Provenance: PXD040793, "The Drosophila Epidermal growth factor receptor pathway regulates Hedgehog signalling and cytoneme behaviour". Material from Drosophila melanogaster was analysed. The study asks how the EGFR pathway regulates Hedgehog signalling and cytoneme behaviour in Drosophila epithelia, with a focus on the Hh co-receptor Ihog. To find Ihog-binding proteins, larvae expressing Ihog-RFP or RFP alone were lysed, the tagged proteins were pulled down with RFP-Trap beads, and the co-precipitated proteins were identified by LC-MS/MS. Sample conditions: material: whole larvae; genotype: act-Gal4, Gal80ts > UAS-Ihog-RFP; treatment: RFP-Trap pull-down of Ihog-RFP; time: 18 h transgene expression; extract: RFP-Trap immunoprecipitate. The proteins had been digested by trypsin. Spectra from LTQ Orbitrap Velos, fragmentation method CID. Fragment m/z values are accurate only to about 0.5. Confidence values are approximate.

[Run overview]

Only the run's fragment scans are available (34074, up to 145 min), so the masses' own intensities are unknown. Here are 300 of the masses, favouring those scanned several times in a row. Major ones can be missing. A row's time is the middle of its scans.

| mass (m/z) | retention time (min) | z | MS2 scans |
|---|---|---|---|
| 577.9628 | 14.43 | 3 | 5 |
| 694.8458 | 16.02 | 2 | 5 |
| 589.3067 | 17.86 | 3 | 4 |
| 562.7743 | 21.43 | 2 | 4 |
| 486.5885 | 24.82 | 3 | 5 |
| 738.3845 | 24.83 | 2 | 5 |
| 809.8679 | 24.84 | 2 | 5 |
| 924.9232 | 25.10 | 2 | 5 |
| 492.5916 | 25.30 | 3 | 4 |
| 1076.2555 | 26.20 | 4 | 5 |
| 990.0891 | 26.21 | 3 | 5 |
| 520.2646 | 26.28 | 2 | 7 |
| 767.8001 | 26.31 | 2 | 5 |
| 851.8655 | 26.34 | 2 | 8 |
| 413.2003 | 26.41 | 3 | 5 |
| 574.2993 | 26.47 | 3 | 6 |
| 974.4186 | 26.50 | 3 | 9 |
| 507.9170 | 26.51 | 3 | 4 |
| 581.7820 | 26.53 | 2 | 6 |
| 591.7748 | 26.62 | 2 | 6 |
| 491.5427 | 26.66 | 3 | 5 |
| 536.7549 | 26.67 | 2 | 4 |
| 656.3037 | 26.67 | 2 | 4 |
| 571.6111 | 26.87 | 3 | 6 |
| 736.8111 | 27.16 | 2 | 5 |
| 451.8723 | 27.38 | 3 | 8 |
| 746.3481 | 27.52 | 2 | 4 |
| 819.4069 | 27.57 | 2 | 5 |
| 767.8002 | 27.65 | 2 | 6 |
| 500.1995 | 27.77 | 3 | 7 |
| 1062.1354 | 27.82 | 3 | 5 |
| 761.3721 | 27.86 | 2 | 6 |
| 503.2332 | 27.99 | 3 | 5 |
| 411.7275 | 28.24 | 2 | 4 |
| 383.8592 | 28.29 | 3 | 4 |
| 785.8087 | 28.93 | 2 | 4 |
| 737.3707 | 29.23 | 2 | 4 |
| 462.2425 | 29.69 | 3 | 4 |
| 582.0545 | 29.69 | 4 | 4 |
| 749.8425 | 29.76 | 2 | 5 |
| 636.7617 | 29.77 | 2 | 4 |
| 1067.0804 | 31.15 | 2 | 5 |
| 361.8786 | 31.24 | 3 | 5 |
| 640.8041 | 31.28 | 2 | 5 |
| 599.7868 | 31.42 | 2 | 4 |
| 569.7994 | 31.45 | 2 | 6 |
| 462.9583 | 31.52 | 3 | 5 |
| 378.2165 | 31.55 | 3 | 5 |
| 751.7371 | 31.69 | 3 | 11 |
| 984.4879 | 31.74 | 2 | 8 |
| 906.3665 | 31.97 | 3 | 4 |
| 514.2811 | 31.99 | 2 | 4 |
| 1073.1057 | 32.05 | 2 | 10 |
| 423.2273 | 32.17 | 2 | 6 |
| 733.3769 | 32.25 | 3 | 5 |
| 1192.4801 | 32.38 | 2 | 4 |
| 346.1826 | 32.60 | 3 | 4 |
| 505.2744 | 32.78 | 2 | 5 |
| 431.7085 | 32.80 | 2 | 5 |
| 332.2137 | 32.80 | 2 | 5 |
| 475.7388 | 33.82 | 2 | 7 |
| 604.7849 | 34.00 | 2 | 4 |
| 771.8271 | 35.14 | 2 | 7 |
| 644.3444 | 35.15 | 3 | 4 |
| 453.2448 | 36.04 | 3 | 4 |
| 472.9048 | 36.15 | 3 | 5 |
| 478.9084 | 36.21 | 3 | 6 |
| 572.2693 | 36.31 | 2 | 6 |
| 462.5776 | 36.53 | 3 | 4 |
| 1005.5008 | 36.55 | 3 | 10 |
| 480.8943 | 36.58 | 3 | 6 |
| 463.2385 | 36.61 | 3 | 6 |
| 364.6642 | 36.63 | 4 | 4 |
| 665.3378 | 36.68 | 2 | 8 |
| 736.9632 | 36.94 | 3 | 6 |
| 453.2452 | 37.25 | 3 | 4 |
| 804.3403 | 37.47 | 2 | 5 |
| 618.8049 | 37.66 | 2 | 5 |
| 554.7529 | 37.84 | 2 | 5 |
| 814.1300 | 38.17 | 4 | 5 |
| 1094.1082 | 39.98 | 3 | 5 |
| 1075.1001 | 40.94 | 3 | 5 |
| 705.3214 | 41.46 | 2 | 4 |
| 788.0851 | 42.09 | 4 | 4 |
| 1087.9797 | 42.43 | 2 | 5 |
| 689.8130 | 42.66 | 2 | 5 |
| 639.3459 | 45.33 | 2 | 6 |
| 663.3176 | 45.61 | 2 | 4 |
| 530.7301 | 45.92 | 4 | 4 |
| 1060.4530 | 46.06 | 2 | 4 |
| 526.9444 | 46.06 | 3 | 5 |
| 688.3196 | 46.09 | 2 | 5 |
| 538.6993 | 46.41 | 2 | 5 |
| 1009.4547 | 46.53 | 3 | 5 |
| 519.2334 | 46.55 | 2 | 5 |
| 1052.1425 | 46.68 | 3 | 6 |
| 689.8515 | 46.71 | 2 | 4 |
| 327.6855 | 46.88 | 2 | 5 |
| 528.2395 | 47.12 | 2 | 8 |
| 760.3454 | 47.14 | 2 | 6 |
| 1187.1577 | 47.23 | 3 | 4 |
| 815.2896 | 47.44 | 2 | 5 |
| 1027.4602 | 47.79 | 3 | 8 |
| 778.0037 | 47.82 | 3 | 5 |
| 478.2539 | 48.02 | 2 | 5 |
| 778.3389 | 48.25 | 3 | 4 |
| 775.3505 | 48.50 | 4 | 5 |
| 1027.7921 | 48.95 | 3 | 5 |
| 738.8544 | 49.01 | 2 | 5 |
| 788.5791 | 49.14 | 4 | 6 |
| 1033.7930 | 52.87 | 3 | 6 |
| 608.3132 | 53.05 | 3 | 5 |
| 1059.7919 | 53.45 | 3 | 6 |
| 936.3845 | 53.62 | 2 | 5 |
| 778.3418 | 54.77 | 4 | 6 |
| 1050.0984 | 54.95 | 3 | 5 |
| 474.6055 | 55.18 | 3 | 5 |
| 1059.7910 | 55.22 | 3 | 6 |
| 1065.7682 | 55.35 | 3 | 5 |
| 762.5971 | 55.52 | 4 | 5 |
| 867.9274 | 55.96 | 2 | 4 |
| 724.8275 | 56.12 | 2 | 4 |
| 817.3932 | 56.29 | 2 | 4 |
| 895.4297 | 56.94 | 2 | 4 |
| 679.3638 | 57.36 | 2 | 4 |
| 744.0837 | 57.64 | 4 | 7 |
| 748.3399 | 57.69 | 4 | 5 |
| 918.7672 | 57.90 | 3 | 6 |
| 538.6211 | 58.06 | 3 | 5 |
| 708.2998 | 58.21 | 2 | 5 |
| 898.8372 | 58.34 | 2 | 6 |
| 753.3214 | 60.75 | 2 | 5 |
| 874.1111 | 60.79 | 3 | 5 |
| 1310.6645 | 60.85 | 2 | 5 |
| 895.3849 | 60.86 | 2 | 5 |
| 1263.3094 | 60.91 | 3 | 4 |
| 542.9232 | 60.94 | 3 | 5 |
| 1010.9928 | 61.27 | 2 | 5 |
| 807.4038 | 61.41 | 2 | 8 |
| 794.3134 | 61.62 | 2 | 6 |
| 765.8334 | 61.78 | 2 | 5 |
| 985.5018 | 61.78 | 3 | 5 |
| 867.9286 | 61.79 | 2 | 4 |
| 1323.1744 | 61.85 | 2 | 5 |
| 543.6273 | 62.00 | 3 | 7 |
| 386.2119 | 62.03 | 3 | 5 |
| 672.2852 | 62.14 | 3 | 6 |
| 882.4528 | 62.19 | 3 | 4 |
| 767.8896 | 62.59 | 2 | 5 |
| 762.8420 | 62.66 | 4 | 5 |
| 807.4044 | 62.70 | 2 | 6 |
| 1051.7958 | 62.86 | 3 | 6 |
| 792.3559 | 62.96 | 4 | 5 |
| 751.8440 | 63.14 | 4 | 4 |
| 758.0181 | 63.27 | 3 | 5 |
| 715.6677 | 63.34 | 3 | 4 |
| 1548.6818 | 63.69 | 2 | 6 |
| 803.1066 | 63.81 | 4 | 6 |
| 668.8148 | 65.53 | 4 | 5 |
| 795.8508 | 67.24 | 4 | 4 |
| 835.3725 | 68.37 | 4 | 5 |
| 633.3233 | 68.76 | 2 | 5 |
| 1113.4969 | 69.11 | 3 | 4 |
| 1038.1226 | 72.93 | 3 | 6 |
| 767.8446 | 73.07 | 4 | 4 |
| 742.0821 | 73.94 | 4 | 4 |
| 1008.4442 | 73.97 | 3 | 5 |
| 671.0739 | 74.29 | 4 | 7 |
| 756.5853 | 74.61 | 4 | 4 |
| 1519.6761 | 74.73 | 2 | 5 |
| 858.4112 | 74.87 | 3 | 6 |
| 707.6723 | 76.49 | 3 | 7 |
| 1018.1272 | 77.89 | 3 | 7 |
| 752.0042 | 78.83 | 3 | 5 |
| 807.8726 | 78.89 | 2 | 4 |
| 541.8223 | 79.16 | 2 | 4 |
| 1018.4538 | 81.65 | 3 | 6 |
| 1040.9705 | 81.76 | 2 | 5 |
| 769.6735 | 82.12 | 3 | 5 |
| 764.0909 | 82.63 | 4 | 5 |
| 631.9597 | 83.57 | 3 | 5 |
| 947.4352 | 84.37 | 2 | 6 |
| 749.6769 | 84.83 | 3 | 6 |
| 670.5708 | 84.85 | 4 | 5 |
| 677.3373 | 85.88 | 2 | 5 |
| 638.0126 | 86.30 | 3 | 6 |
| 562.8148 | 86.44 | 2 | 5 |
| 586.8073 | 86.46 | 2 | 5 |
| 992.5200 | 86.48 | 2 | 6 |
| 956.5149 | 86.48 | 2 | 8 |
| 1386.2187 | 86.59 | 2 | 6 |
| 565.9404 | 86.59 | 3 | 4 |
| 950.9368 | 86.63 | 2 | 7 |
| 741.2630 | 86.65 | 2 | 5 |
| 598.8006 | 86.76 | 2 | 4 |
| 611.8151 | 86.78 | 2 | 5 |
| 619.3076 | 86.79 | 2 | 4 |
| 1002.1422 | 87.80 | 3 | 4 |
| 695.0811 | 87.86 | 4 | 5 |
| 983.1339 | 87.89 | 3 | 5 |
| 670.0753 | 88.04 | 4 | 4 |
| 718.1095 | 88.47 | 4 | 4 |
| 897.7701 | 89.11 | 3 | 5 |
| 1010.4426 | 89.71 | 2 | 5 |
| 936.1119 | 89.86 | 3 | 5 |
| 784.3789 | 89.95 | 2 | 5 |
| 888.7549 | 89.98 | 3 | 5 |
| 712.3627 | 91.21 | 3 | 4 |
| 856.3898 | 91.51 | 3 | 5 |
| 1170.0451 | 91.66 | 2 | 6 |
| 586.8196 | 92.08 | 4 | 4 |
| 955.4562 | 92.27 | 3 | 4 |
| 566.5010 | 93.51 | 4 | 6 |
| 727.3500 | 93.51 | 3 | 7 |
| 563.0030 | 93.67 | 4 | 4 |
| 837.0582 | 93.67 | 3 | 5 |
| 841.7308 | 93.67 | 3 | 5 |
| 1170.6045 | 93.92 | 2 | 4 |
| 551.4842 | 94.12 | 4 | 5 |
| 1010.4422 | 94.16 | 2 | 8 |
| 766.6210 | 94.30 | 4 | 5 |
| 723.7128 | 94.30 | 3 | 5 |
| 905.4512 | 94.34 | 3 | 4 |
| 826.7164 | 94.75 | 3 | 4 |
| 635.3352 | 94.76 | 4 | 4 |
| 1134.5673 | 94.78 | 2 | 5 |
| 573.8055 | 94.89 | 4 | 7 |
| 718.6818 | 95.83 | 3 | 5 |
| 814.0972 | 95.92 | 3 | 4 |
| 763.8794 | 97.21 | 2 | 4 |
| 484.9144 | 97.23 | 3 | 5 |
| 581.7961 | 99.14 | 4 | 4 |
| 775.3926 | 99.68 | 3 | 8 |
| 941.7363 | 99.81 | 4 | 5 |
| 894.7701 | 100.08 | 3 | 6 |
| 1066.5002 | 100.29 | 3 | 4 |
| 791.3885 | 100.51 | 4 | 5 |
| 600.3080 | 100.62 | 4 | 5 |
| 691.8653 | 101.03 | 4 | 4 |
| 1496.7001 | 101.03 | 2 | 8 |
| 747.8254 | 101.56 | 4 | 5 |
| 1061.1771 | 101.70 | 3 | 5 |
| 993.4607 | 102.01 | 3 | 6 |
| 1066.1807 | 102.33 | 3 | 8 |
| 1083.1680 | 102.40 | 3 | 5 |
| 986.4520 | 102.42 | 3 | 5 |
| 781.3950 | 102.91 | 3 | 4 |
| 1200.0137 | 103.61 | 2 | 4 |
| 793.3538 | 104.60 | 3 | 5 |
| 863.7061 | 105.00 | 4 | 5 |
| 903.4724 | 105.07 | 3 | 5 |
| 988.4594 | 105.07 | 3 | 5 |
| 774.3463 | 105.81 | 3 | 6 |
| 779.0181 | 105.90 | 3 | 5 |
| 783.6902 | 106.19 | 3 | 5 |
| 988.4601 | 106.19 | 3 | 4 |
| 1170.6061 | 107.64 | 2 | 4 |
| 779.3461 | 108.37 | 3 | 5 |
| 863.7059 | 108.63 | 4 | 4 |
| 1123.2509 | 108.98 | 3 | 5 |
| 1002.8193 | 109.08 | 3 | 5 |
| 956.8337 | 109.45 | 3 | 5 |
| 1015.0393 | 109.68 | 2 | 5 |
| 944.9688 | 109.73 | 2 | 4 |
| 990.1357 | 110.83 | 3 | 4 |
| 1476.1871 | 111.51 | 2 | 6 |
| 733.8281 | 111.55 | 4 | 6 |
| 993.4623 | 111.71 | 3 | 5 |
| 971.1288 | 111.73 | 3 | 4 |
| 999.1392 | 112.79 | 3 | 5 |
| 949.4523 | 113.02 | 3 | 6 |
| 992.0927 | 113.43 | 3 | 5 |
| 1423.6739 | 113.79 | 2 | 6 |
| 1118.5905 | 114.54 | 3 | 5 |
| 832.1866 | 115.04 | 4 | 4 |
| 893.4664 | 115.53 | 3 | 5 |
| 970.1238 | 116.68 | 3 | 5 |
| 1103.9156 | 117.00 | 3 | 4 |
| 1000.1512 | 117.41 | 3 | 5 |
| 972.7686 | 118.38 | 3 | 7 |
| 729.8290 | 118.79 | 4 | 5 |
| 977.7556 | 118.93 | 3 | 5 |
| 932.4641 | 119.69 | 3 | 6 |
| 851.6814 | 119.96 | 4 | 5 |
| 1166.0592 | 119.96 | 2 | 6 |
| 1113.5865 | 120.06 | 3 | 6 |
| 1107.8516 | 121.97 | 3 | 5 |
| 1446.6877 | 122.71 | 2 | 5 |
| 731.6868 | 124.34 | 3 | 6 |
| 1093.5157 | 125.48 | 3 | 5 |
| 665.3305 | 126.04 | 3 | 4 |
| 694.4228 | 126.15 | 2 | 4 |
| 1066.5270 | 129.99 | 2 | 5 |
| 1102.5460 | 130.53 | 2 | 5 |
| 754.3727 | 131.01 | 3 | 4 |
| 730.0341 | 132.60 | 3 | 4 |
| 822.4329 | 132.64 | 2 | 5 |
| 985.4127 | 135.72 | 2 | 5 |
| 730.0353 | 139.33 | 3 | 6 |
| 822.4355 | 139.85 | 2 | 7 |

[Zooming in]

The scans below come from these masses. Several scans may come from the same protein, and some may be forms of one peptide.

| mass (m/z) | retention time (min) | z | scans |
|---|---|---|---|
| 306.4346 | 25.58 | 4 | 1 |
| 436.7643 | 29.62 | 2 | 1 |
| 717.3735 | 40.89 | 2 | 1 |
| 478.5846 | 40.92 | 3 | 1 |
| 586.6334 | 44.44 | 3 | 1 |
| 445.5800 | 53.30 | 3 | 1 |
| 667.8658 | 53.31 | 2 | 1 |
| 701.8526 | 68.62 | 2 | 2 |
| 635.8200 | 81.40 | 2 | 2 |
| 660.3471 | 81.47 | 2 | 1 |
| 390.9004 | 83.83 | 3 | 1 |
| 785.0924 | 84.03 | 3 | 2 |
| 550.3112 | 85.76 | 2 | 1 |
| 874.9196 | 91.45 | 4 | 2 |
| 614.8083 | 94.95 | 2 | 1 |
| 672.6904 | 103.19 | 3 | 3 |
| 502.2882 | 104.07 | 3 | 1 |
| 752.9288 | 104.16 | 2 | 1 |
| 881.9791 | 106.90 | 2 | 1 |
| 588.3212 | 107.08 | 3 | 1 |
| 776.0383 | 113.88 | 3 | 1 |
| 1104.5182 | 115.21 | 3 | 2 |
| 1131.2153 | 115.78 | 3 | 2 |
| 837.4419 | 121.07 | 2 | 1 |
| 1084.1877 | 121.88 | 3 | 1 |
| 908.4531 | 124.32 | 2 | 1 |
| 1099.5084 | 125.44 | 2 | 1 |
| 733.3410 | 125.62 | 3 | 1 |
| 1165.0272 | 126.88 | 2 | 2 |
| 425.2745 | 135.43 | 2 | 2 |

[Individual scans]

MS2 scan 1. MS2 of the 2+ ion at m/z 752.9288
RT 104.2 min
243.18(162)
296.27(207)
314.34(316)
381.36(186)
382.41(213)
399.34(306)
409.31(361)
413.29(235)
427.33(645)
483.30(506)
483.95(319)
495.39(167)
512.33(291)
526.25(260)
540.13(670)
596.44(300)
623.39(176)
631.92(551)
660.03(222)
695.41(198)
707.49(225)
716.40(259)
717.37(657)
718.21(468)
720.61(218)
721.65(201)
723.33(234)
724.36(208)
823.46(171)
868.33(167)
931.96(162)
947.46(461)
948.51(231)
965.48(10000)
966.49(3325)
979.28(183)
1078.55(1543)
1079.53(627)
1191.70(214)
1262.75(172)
Matches:
1) EIALLPDNLLHTR 0.99
Identified fragments: b2 (243.18), b3-H2O (296.27), b3 (314.34), a4 (399.34), b4-H2O (409.31), y3 (413.29), b4 (427.33), y8²⁺ (483.30), a5 (512.33), y4 (526.25), y10²⁺ (596.44), y11²⁺ (631.92), y8-H2O (947.46), y8 (965.48), y8+i (966.49), y9 (1078.55), y9+i (1079.53), y10 (1191.70)

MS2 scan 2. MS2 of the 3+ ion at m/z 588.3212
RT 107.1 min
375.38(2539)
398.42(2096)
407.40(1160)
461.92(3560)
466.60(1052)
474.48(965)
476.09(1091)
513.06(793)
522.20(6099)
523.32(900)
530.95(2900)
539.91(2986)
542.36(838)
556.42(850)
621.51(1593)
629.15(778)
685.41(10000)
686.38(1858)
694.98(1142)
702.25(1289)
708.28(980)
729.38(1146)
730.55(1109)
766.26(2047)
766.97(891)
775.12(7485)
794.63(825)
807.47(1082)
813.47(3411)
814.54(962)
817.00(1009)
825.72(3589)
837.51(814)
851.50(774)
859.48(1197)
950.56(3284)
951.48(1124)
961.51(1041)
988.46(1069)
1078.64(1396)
Matches:
1) ITTIHLDGVQYFISR 0.99
Identified fragments: y3 (375.38), y6²⁺ (407.40), b9²⁺ (476.09), y4 (522.20), y4+i (523.32), b10-H2O²⁺ (530.95), b10²⁺ (539.91), b11²⁺ (621.51), y5 (685.41), y5+i (686.38), b12²⁺ (694.98), y13²⁺ (775.12), y6 (813.47), y6+i (814.54), y14²⁺ (825.72), b8 (851.50), b9 (950.56), b9+i (951.48), b10 (1078.64)

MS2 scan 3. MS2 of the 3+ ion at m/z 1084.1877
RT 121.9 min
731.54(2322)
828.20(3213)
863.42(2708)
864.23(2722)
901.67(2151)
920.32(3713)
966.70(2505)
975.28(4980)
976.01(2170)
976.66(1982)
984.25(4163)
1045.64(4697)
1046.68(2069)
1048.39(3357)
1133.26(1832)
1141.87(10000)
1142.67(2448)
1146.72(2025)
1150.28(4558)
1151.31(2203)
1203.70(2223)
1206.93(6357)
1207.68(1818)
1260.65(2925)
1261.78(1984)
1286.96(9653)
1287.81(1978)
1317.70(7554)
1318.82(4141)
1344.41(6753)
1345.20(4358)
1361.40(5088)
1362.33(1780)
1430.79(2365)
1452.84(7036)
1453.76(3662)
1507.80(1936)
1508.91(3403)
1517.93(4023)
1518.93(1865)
Matches:
1) ESEGC[+57.0215]DC[+57.0215]LQGFQLAHSLGGGTGSGLGTLLISK via the M+1 peak 0.85
Identified fragments: y7 (731.54), y18²⁺ (828.20), y19²⁺ (863.42), y9 or b16-H2O²⁺ (901.67), y20²⁺ (920.32), b17²⁺ (966.70), y21²⁺ (984.25), y11 (1045.64), y11+i (1046.68), y12 (1146.72), y24²⁺ (1150.28), y13 (1203.70), y25²⁺ (1206.93), y14 (1260.65), y14+i (1261.78), y26²⁺ (1286.96), y15 (1317.70), y15+i (1318.82), y27²⁺ (1344.41), y16 (1430.79), y29²⁺ (1452.84), b30²⁺ (1508.91), y17 (1517.93), y17+i (1518.93)

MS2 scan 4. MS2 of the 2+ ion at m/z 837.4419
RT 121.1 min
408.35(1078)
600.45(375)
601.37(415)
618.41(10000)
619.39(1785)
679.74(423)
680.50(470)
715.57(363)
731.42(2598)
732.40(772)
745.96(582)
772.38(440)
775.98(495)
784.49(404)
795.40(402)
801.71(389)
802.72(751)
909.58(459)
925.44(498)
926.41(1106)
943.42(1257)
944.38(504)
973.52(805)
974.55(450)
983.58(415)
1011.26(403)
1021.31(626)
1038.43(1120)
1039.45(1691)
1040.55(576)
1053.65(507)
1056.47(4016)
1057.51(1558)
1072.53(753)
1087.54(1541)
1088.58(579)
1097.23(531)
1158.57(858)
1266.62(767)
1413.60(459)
Matches:
1) ALSDEANELLPIFNK 0.99
Identified fragments: y3 (408.35), y5-H2O (600.45), y5-NH3 (601.37), y5 (618.41), y5+i (619.39), y6 (731.42), y6+i (732.40), b9-H2O (925.44), b9-NH3 (926.41), b9 (943.42), b9+i (944.38), y8 (973.52), y8+i (974.55), b10-H2O (1038.43), b10-NH3 (1039.45), b10-NH3+i (1040.55), b10 (1056.47), b10+i (1057.51), y9 (1087.54), y9+i (1088.58), y10 (1158.57), b12 (1266.62), b13 (1413.60)

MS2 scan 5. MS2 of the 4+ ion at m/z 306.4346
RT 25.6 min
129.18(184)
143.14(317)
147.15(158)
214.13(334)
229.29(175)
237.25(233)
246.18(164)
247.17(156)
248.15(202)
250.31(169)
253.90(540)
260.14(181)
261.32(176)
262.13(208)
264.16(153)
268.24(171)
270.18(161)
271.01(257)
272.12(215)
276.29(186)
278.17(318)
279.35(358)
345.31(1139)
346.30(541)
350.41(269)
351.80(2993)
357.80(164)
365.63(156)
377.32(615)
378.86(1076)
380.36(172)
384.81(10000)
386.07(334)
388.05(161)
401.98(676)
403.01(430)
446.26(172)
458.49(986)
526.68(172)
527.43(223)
Matches:
1) AVHILDKEAVK 0.95
Identified fragments: a2 (143.14), y6²⁺ (345.31), y9³⁺ (351.80), y10³⁺ (384.81), y7²⁺ (401.98), y8²⁺ (458.49)

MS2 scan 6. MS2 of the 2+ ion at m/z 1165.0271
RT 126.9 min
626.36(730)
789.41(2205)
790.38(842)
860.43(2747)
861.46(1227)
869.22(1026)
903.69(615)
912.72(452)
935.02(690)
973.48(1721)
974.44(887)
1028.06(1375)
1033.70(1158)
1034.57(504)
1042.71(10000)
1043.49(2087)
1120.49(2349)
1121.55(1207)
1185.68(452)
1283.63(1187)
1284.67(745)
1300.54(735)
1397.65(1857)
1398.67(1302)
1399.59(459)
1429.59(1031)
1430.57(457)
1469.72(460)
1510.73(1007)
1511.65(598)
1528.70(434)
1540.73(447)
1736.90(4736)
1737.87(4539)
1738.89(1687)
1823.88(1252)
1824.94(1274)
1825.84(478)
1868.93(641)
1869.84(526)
Matches:
1) MNPYSPELNYFLAYQYC[+57.0215]R 0.99
Identified fragments: y4 (626.36), y5 (789.41), y5+i (790.38), y6 (860.43), y6+i (861.46), y13²⁺ (869.22), y14-H2O²⁺ (903.69), y14²⁺ (912.72), y7 (973.48), y7+i (974.44), y16-H2O²⁺ (1033.70), y16²⁺ (1042.71), y8 (1120.49), y8+i (1121.55), y9 (1283.63), y9+i (1284.67), y10 (1397.65), y10+i (1398.67), b12 (1469.72), y11 (1510.73), y11+i (1511.65), b13 (1540.73), y13 (1736.90), y13+i (1737.87), y14 (1823.88), y14+i (1824.94)

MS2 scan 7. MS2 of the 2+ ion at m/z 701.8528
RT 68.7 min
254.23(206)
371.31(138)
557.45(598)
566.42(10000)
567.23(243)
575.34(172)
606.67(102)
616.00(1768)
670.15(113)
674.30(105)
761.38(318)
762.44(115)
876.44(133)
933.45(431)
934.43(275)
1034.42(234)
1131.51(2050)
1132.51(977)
Matches:
1) ATVPTGDWSNQVK 0.99
Identified fragments: b3-H2O (254.23), y10²⁺ (566.42), y5 (575.34), y11²⁺ (616.00), y6 (761.38), y6+i (762.44), y7 (876.44), y8 (933.45), y8+i (934.43), y9 (1034.42), y10 (1131.51), y10+i (1132.51)

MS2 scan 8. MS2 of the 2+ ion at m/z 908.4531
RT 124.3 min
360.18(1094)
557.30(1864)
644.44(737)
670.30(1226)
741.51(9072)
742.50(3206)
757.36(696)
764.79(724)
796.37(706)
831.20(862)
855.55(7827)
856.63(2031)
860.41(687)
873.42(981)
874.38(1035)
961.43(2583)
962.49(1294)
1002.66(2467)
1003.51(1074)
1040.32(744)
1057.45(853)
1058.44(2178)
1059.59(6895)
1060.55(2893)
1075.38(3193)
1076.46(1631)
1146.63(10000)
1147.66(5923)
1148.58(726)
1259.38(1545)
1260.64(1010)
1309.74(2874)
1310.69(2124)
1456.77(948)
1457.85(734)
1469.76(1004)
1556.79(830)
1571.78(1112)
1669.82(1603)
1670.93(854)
Matches:
1) MLDFYSGFNPSPLSIK 0.99
Identified fragments: b3 (360.18), y5 (557.30), y6 (644.44), b5 (670.30), y7 (741.51), y7+i (742.50), b6 (757.36), b7-H2O (796.37), y8 (855.55), y8+i (856.63), b8 (961.43), b8+i (962.49), y9 (1002.66), y9+i (1003.51), b9-H2O (1057.45), b9-NH3 (1058.44), y10 (1059.59), y10+i (1060.55), b9 (1075.38), b9+i (1076.46), y11 (1146.63), y11+i (1147.66), y12 (1309.74), y12+i (1310.69), y13 (1456.77), y13+i (1457.85), b13 (1469.76), b14 (1556.79), y14 (1571.78), b15 (1669.82), b15+i (1670.93)

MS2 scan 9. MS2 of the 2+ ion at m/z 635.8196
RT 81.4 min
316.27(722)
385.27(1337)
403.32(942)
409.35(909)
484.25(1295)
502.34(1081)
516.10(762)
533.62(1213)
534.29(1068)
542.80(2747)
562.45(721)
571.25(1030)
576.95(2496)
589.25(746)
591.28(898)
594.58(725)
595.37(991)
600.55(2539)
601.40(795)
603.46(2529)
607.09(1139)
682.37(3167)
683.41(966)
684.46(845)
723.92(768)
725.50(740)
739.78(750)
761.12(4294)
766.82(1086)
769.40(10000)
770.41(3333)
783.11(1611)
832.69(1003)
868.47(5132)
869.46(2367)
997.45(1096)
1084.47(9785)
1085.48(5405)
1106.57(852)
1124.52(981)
Matches:
1) SVSEVSSWYVK 0.99
Identified fragments: b4-H2O or y6²⁺ (385.27), b4 (403.32), y3 (409.35), b5-H2O (484.25), b5 (502.34), y9²⁺ (542.80), b6-H2O (571.25), b6 (589.25), y4 (595.37), y5 (682.37), y5+i (683.41), y6 (769.40), y6+i (770.41), y7 (868.47), y7+i (869.46), y8 (997.45), y9 (1084.47), y9+i (1085.48), b10-H2O (1106.57), b10 (1124.52)

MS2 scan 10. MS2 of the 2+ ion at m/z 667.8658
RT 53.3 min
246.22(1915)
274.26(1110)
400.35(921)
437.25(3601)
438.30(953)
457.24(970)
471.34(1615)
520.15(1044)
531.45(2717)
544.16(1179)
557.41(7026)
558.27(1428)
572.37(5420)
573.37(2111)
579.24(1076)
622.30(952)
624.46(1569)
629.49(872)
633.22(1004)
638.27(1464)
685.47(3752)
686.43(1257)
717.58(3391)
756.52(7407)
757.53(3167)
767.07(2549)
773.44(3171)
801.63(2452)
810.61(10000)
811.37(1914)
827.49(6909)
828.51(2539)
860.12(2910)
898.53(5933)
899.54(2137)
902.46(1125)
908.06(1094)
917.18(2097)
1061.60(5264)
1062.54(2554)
Matches:
1) C[+57.0215]LYAAAITAKPR 0.99
Identified fragments: a2 (246.22), b2 (274.26), y3 (400.35), b3 (437.25), b3+i (438.30), y4 (471.34), y10²⁺ (531.45), y5 (572.37), y5+i (573.37), b5 (579.24), a6 (622.30), y6 (685.47), y6+i (686.43), y7 (756.52), y7+i (757.53), y8 (827.49), y8+i (828.51), y9 (898.53), y9+i (899.54), y10 (1061.60), y10+i (1062.54)

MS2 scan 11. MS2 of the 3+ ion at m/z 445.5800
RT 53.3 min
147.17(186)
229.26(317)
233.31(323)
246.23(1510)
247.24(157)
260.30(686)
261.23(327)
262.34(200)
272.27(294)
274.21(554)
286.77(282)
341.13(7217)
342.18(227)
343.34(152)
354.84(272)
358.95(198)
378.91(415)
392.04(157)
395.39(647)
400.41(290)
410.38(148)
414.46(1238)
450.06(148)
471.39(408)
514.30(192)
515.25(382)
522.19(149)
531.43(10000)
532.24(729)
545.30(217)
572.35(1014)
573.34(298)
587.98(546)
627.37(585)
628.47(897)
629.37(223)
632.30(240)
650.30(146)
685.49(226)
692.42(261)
The same neutral mass as scan 10, in a different charge state and at about the same time. The peaks in common include that scan's b2, y3, y4, y5, y6 and y10²⁺.
Matches:
1) C[+57.0215]LYAAAITAKPR 0.99
Identified fragments: a2 (246.23), y2 (272.27), b2 (274.21), y5²⁺ (286.77), y7²⁺ (378.91), y3 (400.41), y8²⁺ (414.46), y4 (471.39), y10²⁺ (531.43), y5 (572.35), y5+i (573.34), y11²⁺ (587.98), y6 (685.49)

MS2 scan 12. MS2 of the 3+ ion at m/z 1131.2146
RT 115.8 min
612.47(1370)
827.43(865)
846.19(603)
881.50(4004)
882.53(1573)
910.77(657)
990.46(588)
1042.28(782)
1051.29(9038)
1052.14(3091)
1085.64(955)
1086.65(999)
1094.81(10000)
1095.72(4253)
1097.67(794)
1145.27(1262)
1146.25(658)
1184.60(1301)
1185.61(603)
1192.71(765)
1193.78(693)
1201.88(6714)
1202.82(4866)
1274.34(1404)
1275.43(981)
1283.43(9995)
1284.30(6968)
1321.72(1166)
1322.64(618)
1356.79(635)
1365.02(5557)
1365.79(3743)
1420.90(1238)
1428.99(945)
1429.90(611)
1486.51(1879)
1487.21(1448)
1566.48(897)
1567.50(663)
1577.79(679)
Matches:
1) FLC[+57.0215]DQYYLTSPALEIQQHSSEPGDNLPIR 0.99
Identified fragments: y5 (612.47), b6 (827.43), y15²⁺ (846.19), y8 (881.50), y8+i (882.53), y16²⁺ (910.77), b7 (990.46), y19-H2O²⁺ (1042.28), y19²⁺ (1051.29), y20-H2O²⁺ or b8-H2O (1085.64), y20²⁺ (1094.81), y10 (1097.67), y21²⁺ (1145.27), y11 (1184.60), y11+i (1185.61), y22-H2O²⁺ (1192.71), y22²⁺ (1201.88), y23-H2O²⁺ (1274.34), y23²⁺ (1283.43), y12 (1321.72), y12+i (1322.64), y24²⁺ (1365.02), y25²⁺ (1428.99), y26²⁺ (1486.51), y27²⁺ (1566.48), y14 (1577.79)

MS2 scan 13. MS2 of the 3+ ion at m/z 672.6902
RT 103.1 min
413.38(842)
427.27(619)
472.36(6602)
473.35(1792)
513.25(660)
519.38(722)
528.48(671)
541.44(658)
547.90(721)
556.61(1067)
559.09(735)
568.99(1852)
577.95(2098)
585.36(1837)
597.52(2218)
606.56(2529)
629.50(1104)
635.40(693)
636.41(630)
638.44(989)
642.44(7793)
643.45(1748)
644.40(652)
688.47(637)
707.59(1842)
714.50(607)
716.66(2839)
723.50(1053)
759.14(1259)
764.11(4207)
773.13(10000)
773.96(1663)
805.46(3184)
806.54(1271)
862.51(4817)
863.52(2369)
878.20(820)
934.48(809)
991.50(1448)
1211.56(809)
Matches:
1) SDLHTVPLAGYGYGLPISR 0.99
Identified fragments: y4 (472.36), y4+i (473.35), y9²⁺ (513.25), b11-H2O²⁺ or y11-NH3²⁺ (568.99), b11²⁺ (577.95), y5 (585.36), b12-H2O²⁺ (597.52), b12²⁺ (606.56), b6-H2O (635.40), y6 (642.44), y6+i (643.45), b14-H2O²⁺ (707.59), b14²⁺ (716.66), b15-H2O²⁺ (764.11), b15²⁺ (773.13), y7 (805.46), y7+i (806.54), y8 (862.51), b17²⁺ (878.20), b9 (934.48), b10 (991.50), b12 (1211.56)

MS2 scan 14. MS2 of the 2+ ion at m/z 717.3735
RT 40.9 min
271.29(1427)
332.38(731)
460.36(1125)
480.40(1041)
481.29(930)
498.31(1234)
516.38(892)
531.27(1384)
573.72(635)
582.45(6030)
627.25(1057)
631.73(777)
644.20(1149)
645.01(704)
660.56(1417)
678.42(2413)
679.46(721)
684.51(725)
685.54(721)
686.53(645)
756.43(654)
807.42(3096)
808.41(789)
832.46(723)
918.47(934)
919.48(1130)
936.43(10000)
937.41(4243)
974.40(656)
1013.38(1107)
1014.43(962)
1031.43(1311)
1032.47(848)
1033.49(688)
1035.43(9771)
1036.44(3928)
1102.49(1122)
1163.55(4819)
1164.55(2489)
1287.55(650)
Matches:
1) NGVKVEEFAGANAK 0.99
Identified fragments: b3 (271.29), y3 (332.38), y5 (460.36), b5-H2O (480.40), b5 (498.31), b10²⁺ (516.38), y6 (531.27), y11²⁺ (582.45), b6 (627.25), y12²⁺ (631.73), y13²⁺ (660.56), y7 (678.42), y7+i (679.46), b7 (756.43), y8 (807.42), y8+i (808.41), y9-H2O (918.47), y9-NH3 (919.48), y9 (936.43), y9+i (937.41), b9 (974.40), b10-H2O (1013.38), b10 (1031.43), b10+i (1032.47), y10 (1035.43), y10+i (1036.44), b11 (1102.49), y11 (1163.55), y11+i (1164.55), b13 (1287.55)

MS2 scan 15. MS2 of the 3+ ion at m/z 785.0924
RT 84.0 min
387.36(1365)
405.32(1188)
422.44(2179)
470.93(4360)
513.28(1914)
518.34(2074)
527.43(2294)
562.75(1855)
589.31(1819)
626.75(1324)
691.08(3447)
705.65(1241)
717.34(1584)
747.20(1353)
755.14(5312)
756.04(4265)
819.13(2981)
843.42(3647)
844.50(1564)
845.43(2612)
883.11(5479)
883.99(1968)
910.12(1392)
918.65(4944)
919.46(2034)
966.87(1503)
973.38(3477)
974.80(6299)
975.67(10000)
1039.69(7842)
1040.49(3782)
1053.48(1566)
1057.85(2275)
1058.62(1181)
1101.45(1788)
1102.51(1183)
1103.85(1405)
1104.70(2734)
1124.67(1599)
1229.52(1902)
Matches: no peptide assigned

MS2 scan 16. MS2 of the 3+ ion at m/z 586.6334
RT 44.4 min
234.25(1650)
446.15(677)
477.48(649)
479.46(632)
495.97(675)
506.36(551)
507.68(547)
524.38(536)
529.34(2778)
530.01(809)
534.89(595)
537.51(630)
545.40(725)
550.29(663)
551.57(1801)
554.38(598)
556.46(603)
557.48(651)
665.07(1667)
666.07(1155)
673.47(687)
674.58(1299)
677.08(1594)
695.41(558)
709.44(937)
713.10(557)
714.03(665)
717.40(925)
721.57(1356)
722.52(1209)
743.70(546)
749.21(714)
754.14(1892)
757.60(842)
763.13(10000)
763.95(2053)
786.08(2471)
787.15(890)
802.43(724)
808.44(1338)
Matches:
1) GDTHNALVTQFKPDSK 0.90
Identified fragments: y2 (234.25), y14³⁺ (529.34), y5-H2O (556.46), y5-NH3 (557.48), y12²⁺ (674.58), b7 (709.44), y6 (721.57), b14-H2O²⁺ (754.14), b14²⁺ (763.13), b8 (808.44)

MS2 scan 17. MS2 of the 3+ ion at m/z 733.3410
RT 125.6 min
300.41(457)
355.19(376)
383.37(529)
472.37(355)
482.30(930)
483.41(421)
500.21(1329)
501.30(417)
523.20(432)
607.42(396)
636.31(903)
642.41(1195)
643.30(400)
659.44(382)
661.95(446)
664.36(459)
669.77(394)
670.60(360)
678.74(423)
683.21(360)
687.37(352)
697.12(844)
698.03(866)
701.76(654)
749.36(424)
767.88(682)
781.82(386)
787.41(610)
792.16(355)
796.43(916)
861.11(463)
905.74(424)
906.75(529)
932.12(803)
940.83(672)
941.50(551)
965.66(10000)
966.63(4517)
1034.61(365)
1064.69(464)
Matches:
1) IWC[+57.0215]FGPDGTGPNFILDC[+57.0215]TK 0.90
Identified fragments: y4 (523.20), b4 (607.42), y5 (636.31), y12²⁺ (661.95), b5 (664.36), y6 (749.36), y14²⁺ (767.88), b14²⁺ (781.82), y15-H2O²⁺ (787.41), y15²⁺ (796.43)

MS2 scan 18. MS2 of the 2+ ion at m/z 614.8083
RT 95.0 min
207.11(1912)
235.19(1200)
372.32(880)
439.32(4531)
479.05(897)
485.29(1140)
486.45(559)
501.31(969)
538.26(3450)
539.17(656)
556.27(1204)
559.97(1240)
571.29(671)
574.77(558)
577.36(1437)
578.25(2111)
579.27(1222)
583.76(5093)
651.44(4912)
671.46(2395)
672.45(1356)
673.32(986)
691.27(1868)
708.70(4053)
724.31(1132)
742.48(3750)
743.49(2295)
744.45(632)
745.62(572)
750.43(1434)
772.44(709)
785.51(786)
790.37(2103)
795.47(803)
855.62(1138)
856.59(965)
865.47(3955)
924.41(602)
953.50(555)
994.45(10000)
Matches:
1) SFEDVLVYEK 0.99
Identified fragments: a2 (207.11), b2 (235.19), y3 (439.32), b4 (479.05), y4 (538.26), y4+i (539.17), y9²⁺ (571.29), b5 (578.25), y5 (651.44), b6 (691.27), y6 (750.43), b7-H2O (772.44), b7 (790.37), y7 (865.47), b8 (953.50), y8 (994.45)

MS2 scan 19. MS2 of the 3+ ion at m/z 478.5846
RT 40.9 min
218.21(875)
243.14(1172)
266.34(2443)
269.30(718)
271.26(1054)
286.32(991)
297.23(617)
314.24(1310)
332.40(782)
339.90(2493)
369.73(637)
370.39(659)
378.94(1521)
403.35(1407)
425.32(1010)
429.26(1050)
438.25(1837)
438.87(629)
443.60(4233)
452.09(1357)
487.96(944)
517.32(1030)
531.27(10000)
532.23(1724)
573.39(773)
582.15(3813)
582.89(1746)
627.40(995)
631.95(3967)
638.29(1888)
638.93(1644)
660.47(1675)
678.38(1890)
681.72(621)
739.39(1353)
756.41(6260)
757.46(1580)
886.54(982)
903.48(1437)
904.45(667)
Same neutral mass as scan 14, in a different charge state and at about the same time. The peaks in common include scan 14's b6, b7, y3, y6, y7, y11²⁺, y12²⁺ and y13²⁺.
Matches:
1) NGVKVEEFAGANAK 0.99
Identified fragments: y2 (218.21), a3 (243.14), y6²⁺ (266.34), b3 (271.26), y3-H2O or b6²⁺ (314.24), y3 (332.40), y7²⁺ (339.90), b7-H2O²⁺ (369.73), b7²⁺ (378.94), y4 (403.35), b9²⁺ (487.96), y6 (531.27), y6+i (532.23), y11-H2O²⁺ (573.39), y11²⁺ (582.15), b6 (627.40), y12²⁺ (631.95), y13²⁺ (660.47), y7 (678.38), b7-NH3 (739.39), b7 (756.41), b7+i (757.46), b8 (903.48), b8+i (904.45)

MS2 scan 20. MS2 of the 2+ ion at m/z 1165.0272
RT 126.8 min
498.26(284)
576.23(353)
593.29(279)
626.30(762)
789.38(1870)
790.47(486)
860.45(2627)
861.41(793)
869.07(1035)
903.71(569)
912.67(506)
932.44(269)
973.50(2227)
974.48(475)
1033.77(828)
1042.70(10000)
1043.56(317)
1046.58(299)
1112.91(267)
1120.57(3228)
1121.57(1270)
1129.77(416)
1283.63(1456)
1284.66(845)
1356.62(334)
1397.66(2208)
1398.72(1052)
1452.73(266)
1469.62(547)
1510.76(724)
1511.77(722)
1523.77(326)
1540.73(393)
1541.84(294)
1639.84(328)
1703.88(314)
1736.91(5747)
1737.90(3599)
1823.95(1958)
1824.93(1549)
Same precursor as scan 6 and at about the same time. Recurring here: that scan's y9, y10, y11, y13, y13²⁺, y14, y14²⁺ and y16²⁺.
Matches:
1) MNPYSPELNYFLAYQYC[+57.0215]R 0.99
Identified fragments: y3 (498.26), b5-NH3 (576.23), b5 (593.29), y4 (626.30), y5 (789.38), y5+i (790.47), y6 (860.45), y6+i (861.41), y13²⁺ (869.07), y14²⁺ (912.67), b8 (932.44), y7 (973.50), y7+i (974.48), y16-H2O²⁺ (1033.77), y16²⁺ (1042.70), b9 (1046.58), y8 (1120.57), y8+i (1121.57), y9 (1283.63), y9+i (1284.66), b11 (1356.62), y10 (1397.66), y10+i (1398.72), b12-NH3 (1452.73), b12 (1469.62), y11 (1510.76), y11+i (1511.77), b13-NH3 (1523.77), b13 (1540.73), b13+i (1541.84), y12 (1639.84), b14 (1703.88), y13 (1736.91), y13+i (1737.90), y14 (1823.95), y14+i (1824.93)

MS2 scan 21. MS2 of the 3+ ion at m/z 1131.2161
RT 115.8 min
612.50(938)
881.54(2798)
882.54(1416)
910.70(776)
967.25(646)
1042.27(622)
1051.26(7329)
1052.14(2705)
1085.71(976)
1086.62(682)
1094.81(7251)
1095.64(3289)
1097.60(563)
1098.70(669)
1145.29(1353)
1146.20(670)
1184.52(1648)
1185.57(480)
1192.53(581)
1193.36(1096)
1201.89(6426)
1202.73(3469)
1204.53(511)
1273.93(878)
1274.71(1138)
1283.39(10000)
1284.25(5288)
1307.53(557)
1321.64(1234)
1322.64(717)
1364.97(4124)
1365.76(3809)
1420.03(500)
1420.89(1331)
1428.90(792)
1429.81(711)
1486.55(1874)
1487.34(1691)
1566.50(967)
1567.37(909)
The same precursor as scan 12 and at about the same time. The peaks in common include scan 12's y20²⁺, y21²⁺, y22²⁺, y23²⁺, y24²⁺, y25²⁺, y26²⁺ and y27²⁺.
Matches:
1) FLC[+57.0215]DQYYLTSPALEIQQHSSEPGDNLPIR 0.99
Identified fragments: y5 (612.50), y8 (881.54), y8+i (882.54), y16²⁺ (910.70), y17²⁺ (967.25), y19-H2O²⁺ (1042.27), y19²⁺ (1051.26), y20²⁺ (1094.81), y10 (1097.60), y21²⁺ (1145.29), y11 (1184.52), y11+i (1185.57), y22²⁺ (1201.89), b9 (1204.53), y23²⁺ (1283.39), y12 (1321.64), y12+i (1322.64), y24²⁺ (1364.97), y25²⁺ (1428.90), y26²⁺ (1486.55), y27²⁺ (1566.50)

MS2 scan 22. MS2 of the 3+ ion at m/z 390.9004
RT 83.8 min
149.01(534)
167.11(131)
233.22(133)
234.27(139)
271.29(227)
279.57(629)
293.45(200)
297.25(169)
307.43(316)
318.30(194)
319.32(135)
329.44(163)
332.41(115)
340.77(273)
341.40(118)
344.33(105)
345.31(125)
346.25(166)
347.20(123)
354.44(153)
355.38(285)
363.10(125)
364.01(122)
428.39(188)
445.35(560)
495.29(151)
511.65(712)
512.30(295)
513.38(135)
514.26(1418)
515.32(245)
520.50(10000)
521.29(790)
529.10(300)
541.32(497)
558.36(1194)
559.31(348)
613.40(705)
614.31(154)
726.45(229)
Matches:
1) RLEDVIKANI 0.90
Identified fragments: b5²⁺ (307.43), y4 (445.35), b4 (514.26), b4+i (515.32), b9²⁺ (520.50), y5-NH3 (541.32), y5 (558.36), y5+i (559.31), b5 (613.40), b5+i (614.31), b6 (726.45)

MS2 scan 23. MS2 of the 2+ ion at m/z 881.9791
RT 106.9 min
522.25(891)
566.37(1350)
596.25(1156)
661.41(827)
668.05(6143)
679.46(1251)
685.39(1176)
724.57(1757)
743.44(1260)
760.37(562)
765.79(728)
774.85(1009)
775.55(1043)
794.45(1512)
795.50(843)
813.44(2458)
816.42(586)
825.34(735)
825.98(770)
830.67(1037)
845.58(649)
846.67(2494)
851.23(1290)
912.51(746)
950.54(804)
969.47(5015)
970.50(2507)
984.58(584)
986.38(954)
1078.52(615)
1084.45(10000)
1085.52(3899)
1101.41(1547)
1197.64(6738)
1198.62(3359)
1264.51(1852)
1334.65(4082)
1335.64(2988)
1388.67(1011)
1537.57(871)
The same neutral mass as scan 2, at another charge and at about the same time. Shared peaks include that scan's b9, b10, y4, y5, y6, y13²⁺ and y14²⁺.
Matches:
1) ITTIHLDGVQYFISR 0.99
Identified fragments: y4 (522.25), b5 (566.37), b6-H2O (661.41), y11²⁺ (668.05), b6 (679.46), y5 (685.39), y12²⁺ (724.57), y13-H2O²⁺ (765.79), y13²⁺ (774.85), b7 (794.45), b7+i (795.50), y6 (813.44), y14-H2O²⁺ (816.42), y14²⁺ (825.34), y7 (912.51), b9 (950.54), y8 (969.47), y8+i (970.50), b10 (1078.52), y9 (1084.45), y9+i (1085.52), y10 (1197.64), y10+i (1198.62), y11 (1334.65), y11+i (1335.64), b12 (1388.67)

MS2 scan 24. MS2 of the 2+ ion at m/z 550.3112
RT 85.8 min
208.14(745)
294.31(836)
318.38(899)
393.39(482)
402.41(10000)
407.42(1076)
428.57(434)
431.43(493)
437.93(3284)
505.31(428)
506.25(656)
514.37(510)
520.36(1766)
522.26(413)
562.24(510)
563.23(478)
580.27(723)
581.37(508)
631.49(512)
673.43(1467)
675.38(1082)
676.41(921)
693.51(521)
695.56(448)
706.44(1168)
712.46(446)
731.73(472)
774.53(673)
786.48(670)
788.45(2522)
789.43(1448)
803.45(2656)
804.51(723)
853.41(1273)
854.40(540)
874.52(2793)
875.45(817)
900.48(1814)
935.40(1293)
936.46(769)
Matches:
1) QPAPGELLFK 0.99
Identified fragments: b2-H2O (208.14), y2 (294.31), y7²⁺ (402.41), y3 (407.42), y8²⁺ (437.93), y4 (520.36), b6-H2O (562.24), b6 (580.27), y5-H2O (631.49), b7-H2O (675.38), b7 (693.51), y6 (706.44), y7-NH3 (786.48), b8-H2O (788.45), y7 (803.45), y7+i (804.51), y8 (874.52), y8+i (875.45)

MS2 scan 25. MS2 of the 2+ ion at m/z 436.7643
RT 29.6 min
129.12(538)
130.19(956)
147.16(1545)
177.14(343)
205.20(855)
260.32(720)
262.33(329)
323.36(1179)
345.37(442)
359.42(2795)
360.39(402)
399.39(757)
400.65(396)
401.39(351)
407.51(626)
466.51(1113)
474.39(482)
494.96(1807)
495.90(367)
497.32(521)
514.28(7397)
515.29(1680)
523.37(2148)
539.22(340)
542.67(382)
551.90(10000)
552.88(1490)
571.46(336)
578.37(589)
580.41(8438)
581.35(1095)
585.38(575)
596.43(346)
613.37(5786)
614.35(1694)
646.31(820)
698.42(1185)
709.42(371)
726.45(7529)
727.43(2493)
Relative to scan 22, this peptide measures about 298.17 Da lighter. Recurring here: scan 22's b4, b5 and b6. Shifted by that mass: scan 22's y4 to 147.16 (y1 here), y5 to 260.32 (y2 here).
Matches:
1) RLEDVIK 0.99
Identified fragments: y1-NH3 (130.19), y1 (147.16), y2 (260.32), y3 (359.42), y3+i (360.39), b3 (399.39), y4 (474.39), b4-NH3 (497.32), b4 (514.28), b4+i (515.29), b5-NH3 (596.43), b5 (613.37), b5+i (614.35), y6-H2O or a6 (698.42), b6-NH3 (709.42), b6 (726.45), b6+i (727.43)

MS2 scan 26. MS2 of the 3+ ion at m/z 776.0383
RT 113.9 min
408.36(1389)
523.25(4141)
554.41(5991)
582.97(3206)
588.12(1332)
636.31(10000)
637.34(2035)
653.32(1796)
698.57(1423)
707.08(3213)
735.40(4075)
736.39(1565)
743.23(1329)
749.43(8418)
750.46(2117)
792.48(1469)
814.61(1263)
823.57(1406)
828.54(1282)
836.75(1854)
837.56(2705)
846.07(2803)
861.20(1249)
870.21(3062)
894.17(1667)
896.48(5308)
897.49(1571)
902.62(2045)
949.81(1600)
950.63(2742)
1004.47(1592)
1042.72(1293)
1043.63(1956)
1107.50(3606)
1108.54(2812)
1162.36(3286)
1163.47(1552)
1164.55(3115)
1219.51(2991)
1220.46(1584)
Against scan 17, this peptide measures about 128.09 Da heavier. Shared peaks include scan 17's y4, y5 and y6. Moved by the same mass, divided by the ion's charge: scan 17's b4 to 735.40 (b5 here), b5 to 792.48 (b6 here), b14²⁺ to 846.07 (b15²⁺ here).
Matches:
1) KIWC[+57.0215]FGPDGTGPNFILDC[+57.0215]TK 0.99
Identified fragments: y4 (523.25), y9²⁺ (554.41), y10²⁺ (582.97), y5 (636.31), y5+i (637.34), b13-H2O²⁺ (707.08), b5 (735.40), b5+i (736.39), y6 (749.43), y6+i (750.46), b6 (792.48), b15²⁺ (846.07), y16²⁺ (870.21), y7 (896.48), y7+i (897.49), b16²⁺ (902.62), y17²⁺ (949.81), b8 (1004.47), y9 (1107.50), y9+i (1108.54), y10 (1164.55), b11 (1219.51), b11+i (1220.46)

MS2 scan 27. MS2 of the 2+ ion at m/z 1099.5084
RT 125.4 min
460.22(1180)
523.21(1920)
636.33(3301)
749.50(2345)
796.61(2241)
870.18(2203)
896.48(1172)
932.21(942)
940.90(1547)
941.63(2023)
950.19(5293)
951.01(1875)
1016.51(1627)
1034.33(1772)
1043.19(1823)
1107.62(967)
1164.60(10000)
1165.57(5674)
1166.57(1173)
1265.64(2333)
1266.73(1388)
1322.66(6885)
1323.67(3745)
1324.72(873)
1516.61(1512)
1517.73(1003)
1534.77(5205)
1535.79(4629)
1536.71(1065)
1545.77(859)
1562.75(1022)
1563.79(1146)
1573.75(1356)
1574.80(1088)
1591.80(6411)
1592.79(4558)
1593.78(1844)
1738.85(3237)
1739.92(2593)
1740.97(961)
The same neutral mass as scan 17, in a different charge state and at about the same time. Shared peaks include scan 17's y4, y5, y6 and y15²⁺.
Matches:
1) IWC[+57.0215]FGPDGTGPNFILDC[+57.0215]TK 0.99
Identified fragments: b3 (460.22), y4 (523.21), y5 (636.33), y6 (749.50), y15²⁺ (796.61), y16²⁺ (870.18), y7 (896.48), y17-H2O²⁺ (940.90), y17²⁺ (950.19), b9-H2O (1016.51), b9 or y18-H2O²⁺ (1034.33), y18²⁺ (1043.19), y9 (1107.62), y10 (1164.60), y10+i (1165.57), y11 (1265.64), y11+i (1266.73), y12 (1322.66), y12+i (1323.67), y14 (1534.77), y14+i (1535.79), b14-NH3 (1545.77), b14 (1562.75), b14+i (1563.79), y15-H2O (1573.75), y15-H2O+i (1574.80), y15 (1591.80), y15+i (1592.79), y16 (1738.85), y16+i (1739.92)

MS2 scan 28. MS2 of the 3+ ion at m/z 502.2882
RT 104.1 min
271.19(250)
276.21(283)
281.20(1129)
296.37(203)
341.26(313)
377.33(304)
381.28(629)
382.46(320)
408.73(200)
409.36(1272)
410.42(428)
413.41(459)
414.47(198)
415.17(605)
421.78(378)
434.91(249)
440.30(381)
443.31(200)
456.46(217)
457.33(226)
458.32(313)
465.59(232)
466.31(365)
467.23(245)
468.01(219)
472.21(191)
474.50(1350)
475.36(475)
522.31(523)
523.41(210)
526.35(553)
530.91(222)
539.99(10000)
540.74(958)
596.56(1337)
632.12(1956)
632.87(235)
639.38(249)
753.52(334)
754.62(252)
The same neutral mass as scan 1, at another charge and at about the same time. The peaks in common include that scan's y3, y4, y10²⁺ and y11²⁺.
Matches:
1) EIALLPDNLLHTR 0.99
Identified fragments: y2 (276.21), b4-H2O (409.36), b4-H2O+i (410.42), y3 (413.41), y7²⁺ (434.91), y8-H2O²⁺ (474.50), y4 (526.35), y9²⁺ (539.99), y10²⁺ (596.56), y11²⁺ (632.12), y5 (639.38), y6 (753.52)

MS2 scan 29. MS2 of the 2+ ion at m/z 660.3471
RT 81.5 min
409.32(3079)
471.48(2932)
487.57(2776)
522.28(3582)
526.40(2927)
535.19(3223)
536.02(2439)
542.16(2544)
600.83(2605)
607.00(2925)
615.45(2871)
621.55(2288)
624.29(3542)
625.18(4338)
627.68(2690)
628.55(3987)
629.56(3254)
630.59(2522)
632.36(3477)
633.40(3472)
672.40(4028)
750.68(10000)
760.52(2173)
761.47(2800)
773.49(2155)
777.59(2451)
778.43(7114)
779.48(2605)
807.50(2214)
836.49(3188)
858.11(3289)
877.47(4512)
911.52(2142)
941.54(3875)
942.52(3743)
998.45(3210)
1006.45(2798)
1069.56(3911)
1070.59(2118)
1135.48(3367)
Matches:
1) LAEEVQQIDFK 0.99
Identified fragments: y3 (409.32), y4 (522.28), b5 (542.16), y6-NH3 (761.47), y6 (778.43), y6+i (779.48), y7 (877.47), b8 (911.52), y8 (1006.45), y9 (1135.48)

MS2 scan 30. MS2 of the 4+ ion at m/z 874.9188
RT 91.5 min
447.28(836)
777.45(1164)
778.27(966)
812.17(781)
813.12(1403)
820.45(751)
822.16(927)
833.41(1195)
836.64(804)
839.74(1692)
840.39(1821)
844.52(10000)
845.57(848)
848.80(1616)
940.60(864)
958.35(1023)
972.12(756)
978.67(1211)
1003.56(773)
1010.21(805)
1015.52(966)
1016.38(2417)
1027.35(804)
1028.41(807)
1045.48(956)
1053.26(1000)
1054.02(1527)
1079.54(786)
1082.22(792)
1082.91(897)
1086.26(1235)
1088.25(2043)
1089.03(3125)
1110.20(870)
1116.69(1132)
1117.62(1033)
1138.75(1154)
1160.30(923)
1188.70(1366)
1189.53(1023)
Matches:
1) KEAESC[+57.0215]DC[+57.0215]LQGFQLTHSLGGGTGSGM[+57.0215]GTLLISK 0.15
2) KEAESC[+57.0215]DC[+57.0215]LQGFQLTH[+57.0215]SLGGGTGSGMGTLLISK 0.10
Identified fragments (top candidate): b13²⁺ (777.45), b23³⁺ (812.17), b7 (820.45), b18²⁺ (1053.26), y22²⁺ or b20²⁺ (1110.20), y23²⁺ or b21²⁺ (1138.75)

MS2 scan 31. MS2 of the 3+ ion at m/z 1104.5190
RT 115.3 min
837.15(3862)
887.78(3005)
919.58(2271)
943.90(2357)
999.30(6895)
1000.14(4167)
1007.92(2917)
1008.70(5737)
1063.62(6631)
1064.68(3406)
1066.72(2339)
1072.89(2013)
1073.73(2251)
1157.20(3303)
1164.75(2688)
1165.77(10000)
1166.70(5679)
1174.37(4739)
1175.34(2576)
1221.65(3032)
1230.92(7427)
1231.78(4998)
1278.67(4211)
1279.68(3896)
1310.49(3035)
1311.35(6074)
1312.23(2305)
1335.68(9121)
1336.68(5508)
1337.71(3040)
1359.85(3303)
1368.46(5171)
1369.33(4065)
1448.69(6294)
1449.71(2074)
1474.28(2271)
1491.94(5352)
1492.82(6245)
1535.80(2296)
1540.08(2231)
Matches:
1) EAESC[+57.0215]DC[+57.0215]LQGFQLTHSLGGGTGSGMGTLLISK 0.99
Identified fragments: y18²⁺ (837.15), y19²⁺ (887.78), y9 (919.58), y20²⁺ (943.90), y21²⁺ (1007.92), y11 (1063.62), y11+i (1064.68), y22-H2O²⁺ or y22-NH3²⁺ (1072.89), y12 (1164.75), y24²⁺ (1174.37), y13 (1221.65), y25²⁺ (1230.92), y14 (1278.67), y14+i (1279.68), y26²⁺ or b26-H2O²⁺ (1310.49), y15 (1335.68), y15+i (1336.68), y27²⁺ (1368.46), y16 or y28²⁺ (1448.69), b29-H2O²⁺ (1474.28), y29²⁺ (1491.94), y17 (1535.80), b30²⁺ (1540.08)

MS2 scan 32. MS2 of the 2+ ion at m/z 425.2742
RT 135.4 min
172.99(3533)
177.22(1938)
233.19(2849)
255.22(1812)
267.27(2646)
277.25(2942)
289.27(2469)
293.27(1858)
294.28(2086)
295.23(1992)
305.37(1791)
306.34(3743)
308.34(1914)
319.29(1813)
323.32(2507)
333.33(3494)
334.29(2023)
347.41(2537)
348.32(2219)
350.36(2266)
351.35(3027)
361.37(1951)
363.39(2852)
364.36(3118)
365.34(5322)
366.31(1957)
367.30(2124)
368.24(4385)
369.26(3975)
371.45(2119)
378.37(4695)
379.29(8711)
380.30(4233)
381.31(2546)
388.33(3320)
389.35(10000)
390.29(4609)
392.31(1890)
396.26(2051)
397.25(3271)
Matches: none found

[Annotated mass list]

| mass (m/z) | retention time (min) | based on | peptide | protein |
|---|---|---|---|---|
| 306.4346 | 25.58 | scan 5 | AVHILDKEAVK | Pcb |
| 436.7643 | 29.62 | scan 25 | RLEDVIK | Trx2 |
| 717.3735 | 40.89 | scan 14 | NGVKVEEFAGANAK | Trx2 |
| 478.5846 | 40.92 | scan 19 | NGVKVEEFAGANAK | Trx2 |
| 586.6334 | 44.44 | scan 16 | GDTHNALVTQFKPDSK | Nrg |
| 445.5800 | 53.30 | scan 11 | C[+57.0215]LYAAAITAKPR | eEF2 |
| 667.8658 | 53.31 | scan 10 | C[+57.0215]LYAAAITAKPR | eEF2 |
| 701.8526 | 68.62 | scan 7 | ATVPTGDWSNQVK | Pdk |
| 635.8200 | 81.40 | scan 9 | SVSEVSSWYVK | Pdk |
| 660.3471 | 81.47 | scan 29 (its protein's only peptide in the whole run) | LAEEVQQIDFK | Spn88Ea (rests on one peptide) |
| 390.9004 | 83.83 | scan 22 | RLEDVIKANI | Trx2 |
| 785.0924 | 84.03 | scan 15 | unassigned | - |
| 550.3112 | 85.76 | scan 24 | QPAPGELLFK | Nrg |
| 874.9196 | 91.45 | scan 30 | KEAESC[+57.0215]DC[+57.0215]LQGFQLTHSLGGGTGSGM[+57.0215]GTLLISK (only a guess) | betaTub56D, if the peptide is right |
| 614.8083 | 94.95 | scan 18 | SFEDVLVYEK | Pdk |
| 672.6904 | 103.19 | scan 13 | SDLHTVPLAGYGYGLPISR | Pdk |
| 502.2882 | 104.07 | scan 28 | EIALLPDNLLHTR | Pdk |
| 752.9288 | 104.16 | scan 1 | EIALLPDNLLHTR | Pdk |
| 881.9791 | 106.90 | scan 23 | ITTIHLDGVQYFISR | MIP03875p (C3KGN2) |
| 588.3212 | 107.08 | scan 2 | ITTIHLDGVQYFISR | MIP03875p (C3KGN2) |
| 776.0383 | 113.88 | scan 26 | KIWC[+57.0215]FGPDGTGPNFILDC[+57.0215]TK | eEF2 |
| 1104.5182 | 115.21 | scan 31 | EAESC[+57.0215]DC[+57.0215]LQGFQLTHSLGGGTGSGMGTLLISK | betaTub56D |
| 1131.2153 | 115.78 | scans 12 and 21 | FLC[+57.0215]DQYYLTSPALEIQQHSSEPGDNLPIR | Pdk |
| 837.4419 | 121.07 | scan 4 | ALSDEANELLPIFNK | Pdk |
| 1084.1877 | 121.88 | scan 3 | ESEGC[+57.0215]DC[+57.0215]LQGFQLAHSLGGGTGSGLGTLLISK via the M+1 peak | a variant or close relative of betaTub56D |
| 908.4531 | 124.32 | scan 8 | MLDFYSGFNPSPLSIK | Pdk |
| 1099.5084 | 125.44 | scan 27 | IWC[+57.0215]FGPDGTGPNFILDC[+57.0215]TK | eEF2 |
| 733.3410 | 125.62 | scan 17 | IWC[+57.0215]FGPDGTGPNFILDC[+57.0215]TK | eEF2 |
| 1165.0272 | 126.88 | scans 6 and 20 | MNPYSPELNYFLAYQYC[+57.0215]R | MIP03875p (C3KGN2) |
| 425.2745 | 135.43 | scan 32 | unassigned | - |

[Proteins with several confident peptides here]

- Scans 1, 4, 7, 8, 9, 12, 13, 18, 21 and 28: 8 peptides of [Pyruvate dehydrogenase (acetyl-transferring)] kinase, mitochondrial (Pdk, P91622). These scans cover residues 21-36, 68-101, 211-239, 321-339, 367-381 and 389-401 of its 413 residues.
- Scans 2, 6, 20 and 23: 2 peptides of MIP03875p (nw, C3KGN2). These scans cover residues 21-53 of its 491 residues.
- Scans 3 and 31: 2 peptides of Tubulin beta-1 chain (betaTub56D, Q24560) or of its close relatives. Scan 30 may belong here too.
- Scans 10, 11, 17, 26 and 27: 3 peptides of Eukaryotic translation elongation factor 2 (eEF2, P13060). These scans cover residues 634-653 and 714-725 of its 844 residues.
- Scans 14, 19, 22 and 25: 3 peptides of Thioredoxin-2 (Trx2, Q9V429). These scans cover residues 83-106 of its 106 residues.
- Scans 16 and 24: 2 peptides of Neuroglian (Nrg, P20241). These scans cover residues 34-43 and 873-888 of its 1302 residues.